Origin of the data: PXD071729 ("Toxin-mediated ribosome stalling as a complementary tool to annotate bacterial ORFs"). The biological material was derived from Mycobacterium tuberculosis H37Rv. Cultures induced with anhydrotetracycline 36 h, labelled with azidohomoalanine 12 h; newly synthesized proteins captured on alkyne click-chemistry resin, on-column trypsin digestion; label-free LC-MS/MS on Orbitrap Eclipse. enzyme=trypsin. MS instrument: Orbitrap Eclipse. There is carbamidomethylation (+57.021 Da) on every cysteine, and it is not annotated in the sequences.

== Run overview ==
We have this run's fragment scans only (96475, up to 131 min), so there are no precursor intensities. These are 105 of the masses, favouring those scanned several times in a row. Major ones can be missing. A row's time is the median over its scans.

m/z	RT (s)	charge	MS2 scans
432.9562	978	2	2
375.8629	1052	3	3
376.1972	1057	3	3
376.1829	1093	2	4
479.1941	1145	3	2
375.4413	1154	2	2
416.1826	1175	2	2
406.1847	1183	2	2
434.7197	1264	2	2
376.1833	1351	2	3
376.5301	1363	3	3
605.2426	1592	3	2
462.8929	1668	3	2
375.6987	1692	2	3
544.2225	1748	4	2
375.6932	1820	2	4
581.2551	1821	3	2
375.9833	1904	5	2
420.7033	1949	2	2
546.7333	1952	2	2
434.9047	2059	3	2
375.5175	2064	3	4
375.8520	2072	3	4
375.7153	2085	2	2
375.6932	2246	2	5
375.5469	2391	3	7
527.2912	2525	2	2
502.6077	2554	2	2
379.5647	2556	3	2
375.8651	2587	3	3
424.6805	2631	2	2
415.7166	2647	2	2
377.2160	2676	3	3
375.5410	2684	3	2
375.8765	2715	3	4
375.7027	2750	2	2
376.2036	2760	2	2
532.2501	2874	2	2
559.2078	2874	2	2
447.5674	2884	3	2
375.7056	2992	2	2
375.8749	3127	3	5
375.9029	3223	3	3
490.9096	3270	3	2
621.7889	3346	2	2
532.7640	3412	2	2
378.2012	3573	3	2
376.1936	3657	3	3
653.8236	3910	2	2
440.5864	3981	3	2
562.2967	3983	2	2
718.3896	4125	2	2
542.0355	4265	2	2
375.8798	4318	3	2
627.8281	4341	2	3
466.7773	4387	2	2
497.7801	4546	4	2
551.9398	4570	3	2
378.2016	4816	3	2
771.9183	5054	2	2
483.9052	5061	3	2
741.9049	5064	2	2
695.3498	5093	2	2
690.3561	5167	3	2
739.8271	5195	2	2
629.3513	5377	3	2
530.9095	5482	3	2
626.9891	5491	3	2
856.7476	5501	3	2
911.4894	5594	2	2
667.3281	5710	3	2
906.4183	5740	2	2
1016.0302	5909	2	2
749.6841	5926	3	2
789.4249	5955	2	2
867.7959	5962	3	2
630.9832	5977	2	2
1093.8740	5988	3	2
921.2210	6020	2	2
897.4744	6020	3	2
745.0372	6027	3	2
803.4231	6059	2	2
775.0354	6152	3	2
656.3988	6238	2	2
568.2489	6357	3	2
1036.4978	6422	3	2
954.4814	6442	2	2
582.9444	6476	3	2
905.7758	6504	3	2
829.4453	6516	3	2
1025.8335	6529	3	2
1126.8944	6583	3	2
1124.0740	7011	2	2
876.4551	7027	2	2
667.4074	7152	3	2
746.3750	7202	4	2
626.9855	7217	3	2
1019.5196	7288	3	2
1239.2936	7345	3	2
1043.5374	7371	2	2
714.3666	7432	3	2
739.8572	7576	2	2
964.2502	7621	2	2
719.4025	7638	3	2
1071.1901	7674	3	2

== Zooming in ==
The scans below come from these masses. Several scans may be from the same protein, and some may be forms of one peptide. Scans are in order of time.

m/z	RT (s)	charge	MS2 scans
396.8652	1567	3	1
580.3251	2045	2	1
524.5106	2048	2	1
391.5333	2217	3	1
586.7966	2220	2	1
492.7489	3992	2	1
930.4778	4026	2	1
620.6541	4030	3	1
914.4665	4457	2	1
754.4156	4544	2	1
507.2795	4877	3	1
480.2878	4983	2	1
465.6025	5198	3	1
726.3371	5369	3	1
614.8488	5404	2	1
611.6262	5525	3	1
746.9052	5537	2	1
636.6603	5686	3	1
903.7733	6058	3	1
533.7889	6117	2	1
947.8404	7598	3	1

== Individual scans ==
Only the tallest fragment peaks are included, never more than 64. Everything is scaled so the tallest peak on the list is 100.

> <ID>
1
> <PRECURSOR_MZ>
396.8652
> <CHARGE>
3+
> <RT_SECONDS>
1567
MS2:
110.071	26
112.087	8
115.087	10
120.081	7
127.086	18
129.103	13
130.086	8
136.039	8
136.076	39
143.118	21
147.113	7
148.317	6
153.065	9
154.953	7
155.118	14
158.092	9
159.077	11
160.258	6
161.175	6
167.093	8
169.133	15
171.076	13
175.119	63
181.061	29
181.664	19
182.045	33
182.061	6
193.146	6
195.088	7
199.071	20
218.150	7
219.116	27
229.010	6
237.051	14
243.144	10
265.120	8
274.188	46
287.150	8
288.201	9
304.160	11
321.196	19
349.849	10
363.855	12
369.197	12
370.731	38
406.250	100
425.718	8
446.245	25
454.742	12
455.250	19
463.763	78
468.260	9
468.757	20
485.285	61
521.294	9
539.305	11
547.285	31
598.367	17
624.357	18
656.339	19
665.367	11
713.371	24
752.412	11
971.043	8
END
Sequences that fit:
1. DM(+15.99)DAVRPVNR - 0.99
From: Putative antitoxin HigA2 (higA2, O53467)
Peak identities:
112.087: immonium R-NH3
158.092: y1-NH3
175.119: y1
199.071: b2-CH4SO
243.144: y4++
321.196: y5++
370.731: y6++
406.250: y7++
455.250: y8-NH3++
463.763: y8++
468.260: y4-NH3
485.285: y4
624.357: y5-NH3

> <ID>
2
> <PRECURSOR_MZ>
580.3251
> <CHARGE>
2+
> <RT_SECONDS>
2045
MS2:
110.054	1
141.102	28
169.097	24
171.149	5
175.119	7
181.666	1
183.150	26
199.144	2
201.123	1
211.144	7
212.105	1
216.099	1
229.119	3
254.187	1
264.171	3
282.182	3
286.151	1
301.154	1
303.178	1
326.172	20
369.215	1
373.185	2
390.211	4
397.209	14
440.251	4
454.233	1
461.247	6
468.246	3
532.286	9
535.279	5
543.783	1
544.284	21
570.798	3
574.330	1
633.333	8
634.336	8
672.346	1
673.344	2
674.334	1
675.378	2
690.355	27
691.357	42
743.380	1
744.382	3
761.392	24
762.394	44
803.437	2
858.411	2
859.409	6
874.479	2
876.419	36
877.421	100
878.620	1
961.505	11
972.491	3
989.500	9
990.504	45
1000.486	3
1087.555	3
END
Sequences that fit:
1. VVSAQTAQTVR - 0.90
From: Penicillin-binding protein PbpB (pbpB, L0T911)
Peak identities:
171.149: a2
175.119: y1
199.144: b2
468.246: b5-NH3
574.330: y5
675.378: y6
803.437: y7
874.479: y8
961.505: y9
Likely co-fragmented peptide: APIDAGTAASQR [z=2] - b2 169.097, b3 282.182, y2 303.178, y3 390.211, b4 397.209, y4 461.247, y5 532.286, y6 633.333, y7 690.355, y8 761.392, y9 876.419, y10 989.500

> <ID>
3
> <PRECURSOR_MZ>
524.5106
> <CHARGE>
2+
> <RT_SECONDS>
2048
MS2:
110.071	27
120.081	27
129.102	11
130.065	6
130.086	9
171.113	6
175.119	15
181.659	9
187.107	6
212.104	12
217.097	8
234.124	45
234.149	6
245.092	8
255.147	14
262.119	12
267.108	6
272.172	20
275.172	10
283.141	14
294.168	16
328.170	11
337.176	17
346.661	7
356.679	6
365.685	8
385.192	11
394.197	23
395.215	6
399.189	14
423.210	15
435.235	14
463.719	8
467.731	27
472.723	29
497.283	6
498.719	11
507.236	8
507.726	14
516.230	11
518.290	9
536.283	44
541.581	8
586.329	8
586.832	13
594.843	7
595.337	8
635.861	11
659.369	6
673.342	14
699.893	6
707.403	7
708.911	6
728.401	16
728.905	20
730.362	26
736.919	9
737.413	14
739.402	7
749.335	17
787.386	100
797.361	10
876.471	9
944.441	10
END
Sequences that fit: not identified
Several fragments fit a peptide of similar m/z: NFGGHTYPR [z=2] - y1 175.119, b2 262.119, y2 272.172, y3 435.235, y4 536.283, y5 673.342, y6 730.362, y7 787.386

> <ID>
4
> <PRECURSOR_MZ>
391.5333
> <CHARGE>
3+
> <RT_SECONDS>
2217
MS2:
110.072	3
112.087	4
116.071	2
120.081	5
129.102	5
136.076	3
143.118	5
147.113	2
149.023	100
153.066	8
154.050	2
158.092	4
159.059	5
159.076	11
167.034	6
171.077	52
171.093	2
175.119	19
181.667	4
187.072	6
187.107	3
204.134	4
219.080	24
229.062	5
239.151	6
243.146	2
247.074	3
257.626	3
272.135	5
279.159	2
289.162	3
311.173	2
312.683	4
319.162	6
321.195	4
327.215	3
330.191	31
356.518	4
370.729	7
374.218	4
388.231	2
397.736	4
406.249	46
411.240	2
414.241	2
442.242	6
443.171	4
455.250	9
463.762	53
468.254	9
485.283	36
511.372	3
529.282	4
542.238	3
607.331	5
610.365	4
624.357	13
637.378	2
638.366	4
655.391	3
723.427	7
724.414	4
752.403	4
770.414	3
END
Relative to scan 1, the neutral mass is about 16.00 Da lighter. The peaks in common include scan 1's y1, y4, y4++, y5++, y6++, y7++ and y8++.
Sequences that fit:
1. DMDAVRPVNR - 0.99
From: Putative antitoxin HigA2 (higA2, O53467)
Peak identities:
112.087: immonium R-NH3
158.092: y1-NH3
159.076: int. DA-CO
175.119: y1
187.072: int. DA
219.080: a2
229.062: b2-H2O
243.146: y4++
247.074: b2
272.135: y2-NH3
289.162: y2
311.173: int. PVN
312.683: y5-NH3++
321.195: y5++
327.215: int. AVR
370.729: y6++
388.231: y3
397.736: y7-NH3++
406.249: y7++
442.242: int. DAVR
455.250: y8-NH3++
463.762: y8++
468.254: y4-NH3
485.283: y4
529.282: y9++
624.357: y5-NH3
723.427: y6-NH3

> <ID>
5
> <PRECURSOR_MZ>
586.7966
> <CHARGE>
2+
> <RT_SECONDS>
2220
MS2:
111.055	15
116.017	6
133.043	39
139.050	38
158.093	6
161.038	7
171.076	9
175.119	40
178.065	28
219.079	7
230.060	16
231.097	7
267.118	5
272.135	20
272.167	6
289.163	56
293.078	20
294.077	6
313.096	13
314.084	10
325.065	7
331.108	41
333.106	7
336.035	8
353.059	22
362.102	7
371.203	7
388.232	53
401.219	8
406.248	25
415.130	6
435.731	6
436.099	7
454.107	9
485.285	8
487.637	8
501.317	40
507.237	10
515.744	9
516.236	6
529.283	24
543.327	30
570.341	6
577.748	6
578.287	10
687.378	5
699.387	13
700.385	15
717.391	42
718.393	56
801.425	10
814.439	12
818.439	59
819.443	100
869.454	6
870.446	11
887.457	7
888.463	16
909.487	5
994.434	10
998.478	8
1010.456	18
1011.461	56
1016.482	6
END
Same neutral mass as scan 4, at another charge and at about the same time. The peaks in common include scan 4's y1, y2, y3, y4, y7++ and y9++.
Sequences that fit:
1. DMDAVRPVNR - 0.98
From: Putative antitoxin HigA2 (higA2, O53467)
Peak identities:
158.093: y1-NH3
175.119: y1
219.079: a2
272.135: y2-NH3
289.163: y2
362.102: b3
371.203: y3-NH3
388.232: y3
406.248: y7++
415.130: b4-H2O
485.285: y4
529.283: y9++
578.287: p-NH3++
909.487: y8-NH3
998.478: b9

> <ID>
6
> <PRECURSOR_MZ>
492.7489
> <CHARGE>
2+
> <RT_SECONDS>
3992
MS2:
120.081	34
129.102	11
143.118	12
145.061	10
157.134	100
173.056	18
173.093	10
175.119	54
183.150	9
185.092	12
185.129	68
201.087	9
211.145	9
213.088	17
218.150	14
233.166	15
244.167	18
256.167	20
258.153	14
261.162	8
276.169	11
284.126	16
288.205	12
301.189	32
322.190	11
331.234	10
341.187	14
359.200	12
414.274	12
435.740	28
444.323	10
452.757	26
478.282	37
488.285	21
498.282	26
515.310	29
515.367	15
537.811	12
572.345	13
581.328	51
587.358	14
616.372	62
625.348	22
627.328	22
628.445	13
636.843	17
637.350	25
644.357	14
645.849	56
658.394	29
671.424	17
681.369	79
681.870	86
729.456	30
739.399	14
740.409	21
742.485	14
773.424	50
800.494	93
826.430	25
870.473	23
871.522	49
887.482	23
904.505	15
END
Sequences that fit:
1. GTSNFGVFR - 0.90
From: Probable biotin-dependent acyl-coenzyme A carboxylase beta2 subunit (accD2, O86318)
Peak identities:
120.081: immonium F
175.119: y1
322.190: y2
478.282: y4
625.348: y5
739.399: y6
826.430: y7
Likely co-fragmented peptide: LAAITTLGPK [z=2] - b2 185.129, y2 244.167, b3 256.167, y3 301.189, y4 414.274, y6 616.372, y7 729.456, y8 800.494

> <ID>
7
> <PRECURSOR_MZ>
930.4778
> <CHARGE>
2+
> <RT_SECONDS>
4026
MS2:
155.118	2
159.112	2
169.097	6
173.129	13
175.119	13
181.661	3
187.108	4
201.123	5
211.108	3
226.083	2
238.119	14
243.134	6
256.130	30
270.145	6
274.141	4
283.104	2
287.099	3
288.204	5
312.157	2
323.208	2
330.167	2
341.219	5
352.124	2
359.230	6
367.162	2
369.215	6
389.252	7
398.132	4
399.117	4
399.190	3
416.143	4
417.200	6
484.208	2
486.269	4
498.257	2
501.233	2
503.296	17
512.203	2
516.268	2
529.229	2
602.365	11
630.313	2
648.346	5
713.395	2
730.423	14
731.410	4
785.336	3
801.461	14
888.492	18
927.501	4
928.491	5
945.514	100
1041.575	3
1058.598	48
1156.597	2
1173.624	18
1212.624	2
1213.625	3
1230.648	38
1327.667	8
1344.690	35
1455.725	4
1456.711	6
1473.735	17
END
Sequences that fit:
1. VSSIENGDIGSAQVNTLR - 0.99
From: Putative antitoxin HigA2 (higA2, O53467)
Peak identities:
159.112: a2
169.097: b2-H2O
173.129: int. SI-CO
175.119: y1
187.108: b2
201.123: int. SI
243.134: int. IE
256.130: b3-H2O
274.141: b3
287.099: int. NGD
288.204: y2
312.157: int. SIE-H2O
330.167: int. SIE
369.215: b4-H2O
389.252: y3
416.143: int. ENGD
417.200: int. SSIE
486.269: y4-NH3
498.257: b5-H2O
503.296: y4
516.268: b5
602.365: y5
630.313: b6
713.395: y6-NH3
730.423: y6
785.336: b8-NH3
801.461: y7
888.492: y8
927.501: y9-H2O
928.491: y9-NH3
945.514: y9
1041.575: y10-NH3
1058.598: y10
1156.597: y11-NH3
1173.624: y11
1213.625: y12-NH3
1230.648: y12
1327.667: y13-NH3
1344.690: y13
1455.725: y14-H2O
1456.711: y14-NH3
1473.735: y14

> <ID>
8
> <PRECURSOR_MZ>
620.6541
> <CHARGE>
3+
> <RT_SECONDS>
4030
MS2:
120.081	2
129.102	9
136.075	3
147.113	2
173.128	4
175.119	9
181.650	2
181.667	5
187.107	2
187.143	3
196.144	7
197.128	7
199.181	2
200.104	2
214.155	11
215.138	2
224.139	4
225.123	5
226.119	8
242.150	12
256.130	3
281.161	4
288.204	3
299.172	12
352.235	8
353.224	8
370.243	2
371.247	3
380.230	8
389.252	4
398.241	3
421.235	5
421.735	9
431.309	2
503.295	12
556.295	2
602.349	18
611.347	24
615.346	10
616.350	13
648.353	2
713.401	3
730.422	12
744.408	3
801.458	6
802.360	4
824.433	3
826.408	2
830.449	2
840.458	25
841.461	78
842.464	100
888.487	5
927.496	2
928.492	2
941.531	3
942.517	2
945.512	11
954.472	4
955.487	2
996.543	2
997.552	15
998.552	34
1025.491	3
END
Same neutral mass as scan 7, at another charge and at about the same time. Recurring here: scan 7's y1, y2, y3, y4, y6, y7, y8 and y9.
Sequences that fit:
1. VSSIENGDIGSAQVNTLR - 0.90
From: Putative antitoxin HigA2 (higA2, O53467)
Peak identities:
175.119: y1
187.107: b2
256.130: b3-H2O
288.204: y2
389.252: y3
503.295: y4
713.401: y6-NH3
730.422: y6
801.458: y7
802.360: b8
888.487: y8
927.496: y9-H2O
928.492: y9-NH3
945.512: y9
Likely co-fragmented peptide: QLGVPQPETLR [z=2] - b2 242.150, b3 299.172, b4 398.241, y5 615.346, y7 840.458, y9 996.543

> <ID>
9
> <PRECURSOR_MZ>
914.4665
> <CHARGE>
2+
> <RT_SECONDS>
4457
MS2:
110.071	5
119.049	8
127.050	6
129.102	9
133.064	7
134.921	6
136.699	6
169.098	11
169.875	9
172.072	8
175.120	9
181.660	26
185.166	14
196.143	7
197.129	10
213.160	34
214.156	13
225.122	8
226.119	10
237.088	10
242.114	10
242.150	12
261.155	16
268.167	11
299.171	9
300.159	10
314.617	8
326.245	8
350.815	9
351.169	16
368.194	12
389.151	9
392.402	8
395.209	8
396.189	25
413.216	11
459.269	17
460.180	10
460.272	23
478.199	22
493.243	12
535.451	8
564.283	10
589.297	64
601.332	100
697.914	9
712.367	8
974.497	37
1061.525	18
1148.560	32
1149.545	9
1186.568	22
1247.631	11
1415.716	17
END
Sequences that fit:
1. QLGNPAVSSPFEPGSVNK - 0.99
From: Penicillin-binding protein PbpB (pbpB, L0T911)
Peak identities:
129.102: y1-H2O
169.098: int. PA
172.072: int. GN
214.156: a2
225.122: b2-NH3
242.114: int. PGS
242.150: b2
261.155: y2
268.167: int. PAV
299.171: b3
395.209: b4-H2O
396.189: b4-NH3
413.216: b4
493.243: b5-NH3
564.283: b6-NH3
601.332: y6
712.367: y7-H2O
974.497: y9
1061.525: y10
1148.560: y11
1247.631: y12
1415.716: y14

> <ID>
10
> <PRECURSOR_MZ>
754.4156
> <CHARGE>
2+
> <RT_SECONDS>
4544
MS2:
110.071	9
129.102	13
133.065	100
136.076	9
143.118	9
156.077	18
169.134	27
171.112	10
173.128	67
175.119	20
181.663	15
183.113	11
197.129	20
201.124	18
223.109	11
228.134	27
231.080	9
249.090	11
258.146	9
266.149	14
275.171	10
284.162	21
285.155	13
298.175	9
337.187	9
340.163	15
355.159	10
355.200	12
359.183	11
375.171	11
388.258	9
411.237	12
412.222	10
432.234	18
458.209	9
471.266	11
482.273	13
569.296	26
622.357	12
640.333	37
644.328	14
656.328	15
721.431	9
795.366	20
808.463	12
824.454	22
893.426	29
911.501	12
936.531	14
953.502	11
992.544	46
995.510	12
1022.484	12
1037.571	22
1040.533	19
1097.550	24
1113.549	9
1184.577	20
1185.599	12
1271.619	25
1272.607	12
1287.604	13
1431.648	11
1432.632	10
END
Sequences that fit:
1. AAQSLTQVQVAALAH - 0.90
From: Putative antitoxin HigA2 (higA2, O53467)
Peak identities:
110.071: immonium H
156.077: y1
340.163: b4-H2O
355.200: y7++
411.237: y4
482.273: y5
808.463: y8
936.531: y9
1037.571: y10

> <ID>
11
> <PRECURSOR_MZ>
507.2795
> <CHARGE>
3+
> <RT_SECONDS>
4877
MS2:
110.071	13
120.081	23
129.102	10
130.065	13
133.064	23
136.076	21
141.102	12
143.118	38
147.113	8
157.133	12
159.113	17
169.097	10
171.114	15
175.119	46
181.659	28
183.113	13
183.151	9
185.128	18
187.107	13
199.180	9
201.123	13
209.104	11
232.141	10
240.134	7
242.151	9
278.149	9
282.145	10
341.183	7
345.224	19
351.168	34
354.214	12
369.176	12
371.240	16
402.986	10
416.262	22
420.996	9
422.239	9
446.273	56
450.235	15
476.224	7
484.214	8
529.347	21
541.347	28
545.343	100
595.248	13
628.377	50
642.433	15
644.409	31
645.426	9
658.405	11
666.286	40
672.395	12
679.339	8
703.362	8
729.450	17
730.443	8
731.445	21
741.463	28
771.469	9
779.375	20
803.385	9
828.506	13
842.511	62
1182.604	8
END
Sequences that fit:
1. HAEEQALLSGLPVR - 0.99
From: DNA polymerase IV 1 (dinB1, P9WNT3)
Peak identities:
110.071: immonium H
175.119: y1
209.104: b2
354.214: y3-NH3
371.240: y3
541.347: y5
595.248: b5
628.377: y6
666.286: b6
741.463: y7
779.375: b7

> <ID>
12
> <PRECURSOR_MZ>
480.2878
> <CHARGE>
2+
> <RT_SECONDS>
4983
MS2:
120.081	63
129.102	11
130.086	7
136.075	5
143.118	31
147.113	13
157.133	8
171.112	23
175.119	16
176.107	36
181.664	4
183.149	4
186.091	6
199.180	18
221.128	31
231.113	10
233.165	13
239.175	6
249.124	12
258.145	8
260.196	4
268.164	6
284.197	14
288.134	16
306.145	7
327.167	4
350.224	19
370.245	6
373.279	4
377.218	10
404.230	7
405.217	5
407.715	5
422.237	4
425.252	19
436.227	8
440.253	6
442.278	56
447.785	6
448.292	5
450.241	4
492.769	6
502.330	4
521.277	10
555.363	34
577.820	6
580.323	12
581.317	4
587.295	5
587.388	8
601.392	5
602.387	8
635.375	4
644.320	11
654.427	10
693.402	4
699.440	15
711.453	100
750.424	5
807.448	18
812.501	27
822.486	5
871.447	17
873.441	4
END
Sequences that fit:
1. FTGVIPGLR - 0.99
From: Uncharacterized protein (Rv0307c, O07234)
Peak identities:
120.081: immonium F
175.119: y1
221.128: a2
231.113: b2-H2O
249.124: b2
258.145: int. TGV
268.164: int. IPG
288.134: b3-H2O
306.145: b3
377.218: a4
405.217: b4
425.252: y4-NH3
442.278: y4
555.363: y5
654.427: y6
711.453: y7
812.501: y8
Likely co-fragmented peptide: VAIIGLGGLGHM(+15.99)GVK [z=3] - y1 147.113, b2 171.112, b3 284.197, y4 450.241, y5 587.295, y6 644.320, y9 871.447

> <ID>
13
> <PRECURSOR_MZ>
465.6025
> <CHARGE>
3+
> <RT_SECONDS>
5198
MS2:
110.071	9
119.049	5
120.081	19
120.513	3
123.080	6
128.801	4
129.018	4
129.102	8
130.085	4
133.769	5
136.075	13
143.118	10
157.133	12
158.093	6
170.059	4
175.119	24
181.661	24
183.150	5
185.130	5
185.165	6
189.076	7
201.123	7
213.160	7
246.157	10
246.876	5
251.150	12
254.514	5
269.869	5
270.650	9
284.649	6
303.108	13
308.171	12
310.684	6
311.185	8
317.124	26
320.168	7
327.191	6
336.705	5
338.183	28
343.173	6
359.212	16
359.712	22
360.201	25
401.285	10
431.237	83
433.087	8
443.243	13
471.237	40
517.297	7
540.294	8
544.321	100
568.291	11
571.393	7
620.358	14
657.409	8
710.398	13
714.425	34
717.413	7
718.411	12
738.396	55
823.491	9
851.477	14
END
Sequences that fit:
1. LHGYPLGILANAR - 0.99
From: Probable biotin-dependent acyl-coenzyme A carboxylase beta2 subunit (accD2, O86318)
Peak identities:
110.071: immonium H
136.075: immonium Y
157.133: int. LA-CO
158.093: y1-NH3
175.119: y1
185.130: int. LA
246.157: y2
251.150: b2
284.649: b5++
308.171: b3
343.173: y3-NH3
360.201: y3
431.237: y4
443.243: a4
471.237: b4
540.294: a5
544.321: y5
568.291: b5
657.409: y6
710.398: a7
714.425: y7
738.396: b7
851.477: b8

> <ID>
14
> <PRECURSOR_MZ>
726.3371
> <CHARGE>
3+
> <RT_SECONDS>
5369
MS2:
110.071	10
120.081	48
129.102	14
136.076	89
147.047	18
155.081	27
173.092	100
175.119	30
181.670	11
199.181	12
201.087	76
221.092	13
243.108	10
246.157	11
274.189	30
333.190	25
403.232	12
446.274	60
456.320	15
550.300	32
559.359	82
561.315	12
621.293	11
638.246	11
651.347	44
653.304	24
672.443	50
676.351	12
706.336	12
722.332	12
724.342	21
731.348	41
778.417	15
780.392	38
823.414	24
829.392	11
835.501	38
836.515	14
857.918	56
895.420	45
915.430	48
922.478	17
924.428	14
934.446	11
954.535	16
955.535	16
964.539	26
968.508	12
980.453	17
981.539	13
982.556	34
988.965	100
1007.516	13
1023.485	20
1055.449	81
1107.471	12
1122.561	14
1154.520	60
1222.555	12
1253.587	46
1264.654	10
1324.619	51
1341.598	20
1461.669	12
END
Sequences that fit:
1. AEFDGPVHAVVCDETFEVR - 0.99
From: Uncharacterized protein Rv1339 (Rv1339, P9WGC1)
Peak identities:
110.071: immonium H
120.081: immonium F
155.081: int. GP
173.092: a2
175.119: y1
201.087: b2
274.189: y2
403.232: y3
550.300: y4
651.347: y5
731.348: y12++
780.392: y6
857.918: y15++
895.420: y7
915.430: y16++
924.428: b9
980.453: y17-NH3++
988.965: y17++
1023.485: b10
1055.449: y8
1122.561: b11
1154.520: y9
1253.587: y10
1324.619: y11

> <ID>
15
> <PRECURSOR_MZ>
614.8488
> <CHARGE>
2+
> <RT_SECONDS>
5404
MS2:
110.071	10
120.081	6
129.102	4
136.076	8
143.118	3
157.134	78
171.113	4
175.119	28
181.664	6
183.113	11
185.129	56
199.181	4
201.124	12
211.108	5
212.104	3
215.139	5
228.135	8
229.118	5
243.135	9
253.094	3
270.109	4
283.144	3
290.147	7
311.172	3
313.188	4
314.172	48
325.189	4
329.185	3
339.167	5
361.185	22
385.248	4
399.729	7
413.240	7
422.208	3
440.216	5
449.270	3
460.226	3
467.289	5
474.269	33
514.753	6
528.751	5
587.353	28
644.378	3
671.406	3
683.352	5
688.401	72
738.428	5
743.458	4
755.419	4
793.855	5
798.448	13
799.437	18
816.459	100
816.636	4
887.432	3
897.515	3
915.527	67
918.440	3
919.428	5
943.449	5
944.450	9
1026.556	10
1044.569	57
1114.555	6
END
Sequences that fit:
1. ALEVQTLLADR - 0.99
From: Ribonuclease VapC2 (vapC2, P9WFB9)
Peak identities:
157.134: a2
175.119: y1
185.129: b2
201.124: int. EV-CO
211.108: int. EV-H2O
215.139: int. TL
228.135: int. VQ
229.118: int. EV
243.135: int. LE
290.147: y2
311.172: int. VQT-H2O
314.172: b3
329.185: int. VQT
361.185: y3
385.248: a4
399.729: y7-H2O++
413.240: b4
474.269: y4
587.353: y5
688.401: y6
798.448: y7-H2O
799.437: y7-NH3
816.459: y7
897.515: y8-H2O
915.527: y8
1026.556: y9-H2O
1044.569: y9

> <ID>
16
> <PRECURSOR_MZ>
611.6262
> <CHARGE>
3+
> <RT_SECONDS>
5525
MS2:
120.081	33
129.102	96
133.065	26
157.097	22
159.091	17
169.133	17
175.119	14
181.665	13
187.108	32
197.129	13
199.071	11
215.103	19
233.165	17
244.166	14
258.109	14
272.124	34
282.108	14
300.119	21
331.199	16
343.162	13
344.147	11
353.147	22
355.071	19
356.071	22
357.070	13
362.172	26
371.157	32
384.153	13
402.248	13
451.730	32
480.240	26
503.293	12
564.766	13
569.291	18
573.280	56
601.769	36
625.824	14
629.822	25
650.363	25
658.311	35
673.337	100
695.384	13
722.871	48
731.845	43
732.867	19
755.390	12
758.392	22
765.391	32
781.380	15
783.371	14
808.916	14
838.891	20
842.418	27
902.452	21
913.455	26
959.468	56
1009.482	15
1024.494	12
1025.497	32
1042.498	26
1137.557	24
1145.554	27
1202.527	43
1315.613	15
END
Sequences that fit:
1. GVDVFLCEASWTHSPK - 0.99
From: Uncharacterized protein Rv1339 (Rv1339, P9WGC1)
Peak identities:
120.081: immonium F
129.102: a2
157.097: b2
159.091: immonium W
244.166: y2
272.124: b3
331.199: y3
362.172: int. DVF
601.769: y10++
658.311: y11++
731.845: y12++
755.390: y6
781.380: y13++
838.891: y14++
842.418: y7
913.455: y8
1024.494: y9-H2O
1042.498: y9
1202.527: y10
1315.613: y11
Likely co-fragmented peptide: ESTAVSLWGHDFTVGAR [z=3] - y1 175.119, y4 402.248, y5 503.293, y6 650.363, y7 765.391, y8 902.452, y9 959.468, y10 1145.554

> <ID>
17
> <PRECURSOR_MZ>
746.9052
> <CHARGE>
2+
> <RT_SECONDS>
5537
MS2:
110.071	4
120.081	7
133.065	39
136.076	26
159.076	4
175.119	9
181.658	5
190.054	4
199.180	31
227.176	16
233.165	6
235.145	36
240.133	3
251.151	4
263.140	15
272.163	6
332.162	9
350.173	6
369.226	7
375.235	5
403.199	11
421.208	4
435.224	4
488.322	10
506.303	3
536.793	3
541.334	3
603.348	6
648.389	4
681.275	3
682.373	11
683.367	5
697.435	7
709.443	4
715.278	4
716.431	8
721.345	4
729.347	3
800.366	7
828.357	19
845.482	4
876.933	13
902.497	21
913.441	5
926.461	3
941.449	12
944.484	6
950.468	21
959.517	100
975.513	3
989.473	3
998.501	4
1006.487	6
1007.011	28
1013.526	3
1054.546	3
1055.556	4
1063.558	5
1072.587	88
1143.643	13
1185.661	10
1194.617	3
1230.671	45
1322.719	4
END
Sequences that fit:
1. YVSALGGELDITVR - 0.99
From: Putative antitoxin HigA2 (higA2, O53467)
Peak identities:
136.076: immonium Y
159.076: int. SA
175.119: y1
235.145: a2
263.140: b2
272.163: int. SAL
332.162: b3-H2O
350.173: b3
375.235: y3
403.199: b4-H2O
421.208: b4
488.322: y4
603.348: y5
716.431: y6
845.482: y7
902.497: y8
959.517: y9
1143.643: y11
1230.671: y12
Likely co-fragmented peptide: IILFGDEEHLPYDRPPLSK [z=3] - b2 227.176, y5 541.334, y6 697.435, y9 1072.587, y10 1185.661, y11 1322.719

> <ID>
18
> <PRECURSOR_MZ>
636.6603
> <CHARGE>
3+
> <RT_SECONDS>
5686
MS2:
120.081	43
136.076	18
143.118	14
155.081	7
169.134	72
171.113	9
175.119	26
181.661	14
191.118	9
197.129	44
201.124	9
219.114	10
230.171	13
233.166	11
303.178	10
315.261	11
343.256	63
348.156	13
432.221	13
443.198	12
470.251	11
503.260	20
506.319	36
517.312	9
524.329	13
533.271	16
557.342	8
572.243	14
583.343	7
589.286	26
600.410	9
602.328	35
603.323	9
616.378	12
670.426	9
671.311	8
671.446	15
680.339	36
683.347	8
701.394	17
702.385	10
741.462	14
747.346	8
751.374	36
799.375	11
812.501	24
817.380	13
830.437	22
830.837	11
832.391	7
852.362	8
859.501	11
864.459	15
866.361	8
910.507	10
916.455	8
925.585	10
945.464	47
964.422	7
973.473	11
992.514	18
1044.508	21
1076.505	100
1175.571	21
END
Sequences that fit:
1. ASHSIASYVGALAFTEQR - 0.99
From: Uncharacterized protein (Rv0307c, O07234)
Peak identities:
120.081: immonium F
136.076: immonium Y
175.119: y1
303.178: y2
432.221: y3
533.271: y4
680.339: y5
751.374: y6
799.375: b8-H2O
817.380: b8
864.459: y7
916.455: b9
973.473: b10
992.514: y9
1044.508: b11

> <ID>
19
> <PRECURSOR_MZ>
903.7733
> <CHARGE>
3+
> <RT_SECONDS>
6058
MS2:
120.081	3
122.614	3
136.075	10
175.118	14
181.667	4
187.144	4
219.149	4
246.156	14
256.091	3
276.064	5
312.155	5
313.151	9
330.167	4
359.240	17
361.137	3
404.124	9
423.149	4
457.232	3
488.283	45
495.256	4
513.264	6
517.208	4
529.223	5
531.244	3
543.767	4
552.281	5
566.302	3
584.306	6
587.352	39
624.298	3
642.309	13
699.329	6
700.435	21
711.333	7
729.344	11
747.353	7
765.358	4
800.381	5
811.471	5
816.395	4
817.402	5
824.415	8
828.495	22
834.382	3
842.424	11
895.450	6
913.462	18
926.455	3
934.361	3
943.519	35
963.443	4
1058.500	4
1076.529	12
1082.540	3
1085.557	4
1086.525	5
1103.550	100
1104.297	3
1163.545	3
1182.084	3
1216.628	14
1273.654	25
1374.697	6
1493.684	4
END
Sequences that fit:
1. ITDPSGASLAYSGDTGICDQLVELAR - 0.99
From: Uncharacterized protein Rv1339 (Rv1339, P9WGC1)
Peak identities:
136.075: immonium Y
175.118: y1
187.144: a2
246.156: y2
276.064: int. CD
312.155: b3-H2O
313.151: int. PSGA
330.167: b3
359.240: y3
361.137: int. SGDT
404.124: int. CDQ
423.149: int. YSGD
488.283: y4
513.264: int. PSGASL
517.208: int. ICDQ
543.767: y9-NH3++
552.281: y9++
587.352: y5
624.298: b7-H2O
642.309: b7
700.435: y6
711.333: b8-H2O
729.344: b8
765.358: y14-NH3++
811.471: y7-NH3
817.402: y15++
824.415: b9-H2O
828.495: y7
842.424: b9
895.450: b10-H2O
913.462: b10
943.519: y8
1076.529: b11
1086.525: y9-NH3
1103.550: y9
1163.545: b12
1216.628: y10
1273.654: y11
1374.697: y12
1493.684: b16

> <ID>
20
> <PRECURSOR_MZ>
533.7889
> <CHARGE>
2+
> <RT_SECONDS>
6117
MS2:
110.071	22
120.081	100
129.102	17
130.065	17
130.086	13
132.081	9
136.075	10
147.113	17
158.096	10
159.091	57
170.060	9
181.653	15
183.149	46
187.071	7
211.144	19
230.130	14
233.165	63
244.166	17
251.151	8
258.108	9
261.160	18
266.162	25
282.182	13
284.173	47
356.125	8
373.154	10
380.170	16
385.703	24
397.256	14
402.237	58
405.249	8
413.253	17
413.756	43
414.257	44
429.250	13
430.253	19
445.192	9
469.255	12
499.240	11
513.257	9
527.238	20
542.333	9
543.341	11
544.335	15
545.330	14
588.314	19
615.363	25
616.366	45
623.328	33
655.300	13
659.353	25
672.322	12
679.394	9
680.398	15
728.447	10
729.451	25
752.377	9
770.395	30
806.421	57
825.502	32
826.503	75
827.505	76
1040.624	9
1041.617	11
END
Sequences that fit:
1. FLFAWPSAK - 0.99
From: Probable biotin-dependent acyl-coenzyme A carboxylase beta2 subunit (accD2, O86318)
Peak identities:
120.081: immonium F
129.102: y1-H2O
130.086: y1-NH3
147.113: y1
159.091: immonium W
233.165: a2
261.160: b2
402.237: y4
588.314: y5
659.353: y6
806.421: y7
Likely co-fragmented peptide: WADALGGVPLAFIHK [z=3] - y2 284.173, b3 373.154, y3 397.256, y5 615.363, y6 728.447, y7 825.502

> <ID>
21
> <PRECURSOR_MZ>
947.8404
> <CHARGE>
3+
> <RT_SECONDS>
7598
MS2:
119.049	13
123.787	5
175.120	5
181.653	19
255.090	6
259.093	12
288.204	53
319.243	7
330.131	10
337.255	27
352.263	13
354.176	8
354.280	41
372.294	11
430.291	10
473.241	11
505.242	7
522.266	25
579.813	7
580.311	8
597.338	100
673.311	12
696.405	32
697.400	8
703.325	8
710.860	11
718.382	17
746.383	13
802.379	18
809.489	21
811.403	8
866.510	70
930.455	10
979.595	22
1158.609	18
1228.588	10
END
Sequences that fit:
1. QGPAPAPVTEPLFDAEELIGIVPPDLR - 0.90
From: Probable biotin-dependent acyl-coenzyme A carboxylase beta2 subunit (accD2, O86318)
Peak identities:
175.120: y1
259.093: int. EE
288.204: y2
330.131: int. AEE
354.176: b4
473.241: int. PLFD
505.242: b6-NH3
522.266: b6
580.311: y5-NH3
597.338: y5
696.405: y6
718.382: b8
809.489: y7
866.510: y8
930.455: b10-H2O
979.595: y9
1158.609: b12

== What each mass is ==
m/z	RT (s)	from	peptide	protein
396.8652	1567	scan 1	DM(+15.99)DAVRPVNR	higA2
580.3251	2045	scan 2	VVSAQTAQTVR	pbpB
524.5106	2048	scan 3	unknown	-
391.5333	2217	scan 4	DMDAVRPVNR	higA2
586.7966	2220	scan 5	DMDAVRPVNR	higA2
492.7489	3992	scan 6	GTSNFGVFR	accD2
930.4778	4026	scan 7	VSSIENGDIGSAQVNTLR	higA2
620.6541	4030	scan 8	VSSIENGDIGSAQVNTLR	higA2
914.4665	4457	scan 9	QLGNPAVSSPFEPGSVNK	pbpB
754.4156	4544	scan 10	AAQSLTQVQVAALAH	higA2
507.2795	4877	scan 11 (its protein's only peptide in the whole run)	HAEEQALLSGLPVR	dinB1 (rests on one peptide)
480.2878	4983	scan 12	FTGVIPGLR	Uncharacterized protein (O07234)
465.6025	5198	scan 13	LHGYPLGILANAR	accD2
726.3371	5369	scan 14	AEFDGPVHAVVCDETFEVR	Rv1339
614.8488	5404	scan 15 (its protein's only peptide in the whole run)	ALEVQTLLADR	vapC2 (rests on one peptide)
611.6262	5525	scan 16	GVDVFLCEASWTHSPK	Rv1339
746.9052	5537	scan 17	YVSALGGELDITVR	higA2
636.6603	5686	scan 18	ASHSIASYVGALAFTEQR	Uncharacterized protein (O07234)
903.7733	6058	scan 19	ITDPSGASLAYSGDTGICDQLVELAR	Rv1339
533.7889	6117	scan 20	FLFAWPSAK	accD2
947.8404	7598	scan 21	QGPAPAPVTEPLFDAEELIGIVPPDLR	accD2

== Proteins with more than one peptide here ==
- Scans 1, 4, 5, 7, 8, 10 and 17: 4 peptides of Putative antitoxin HigA2 (higA2, O53467). These scans cover residues 7-16, 40-54, 60-77 and 79-92 of its 101 residues.
- Scans 2 and 9: 2 peptides of Penicillin-binding protein PbpB (pbpB, L0T911). These scans cover residues 372-389 and 550-560 of its 679 residues.
- Scans 6, 13, 20 and 21: 4 peptides of Probable biotin-dependent acyl-coenzyme A carboxylase beta2 subunit (accD2, O86318). These scans cover residues 264-290, 326-338, 426-434 and 520-528 of its 529 residues.
- Scans 12 and 18: 2 peptides of Uncharacterized protein (Rv0307c, O07234). These scans cover residues 40-66 of its 160 residues.
- Scans 14, 16 and 19: 3 peptides of Uncharacterized protein Rv1339 (Rv1339, P9WGC1). These scans cover residues 167-208 and 252-270 of its 273 residues.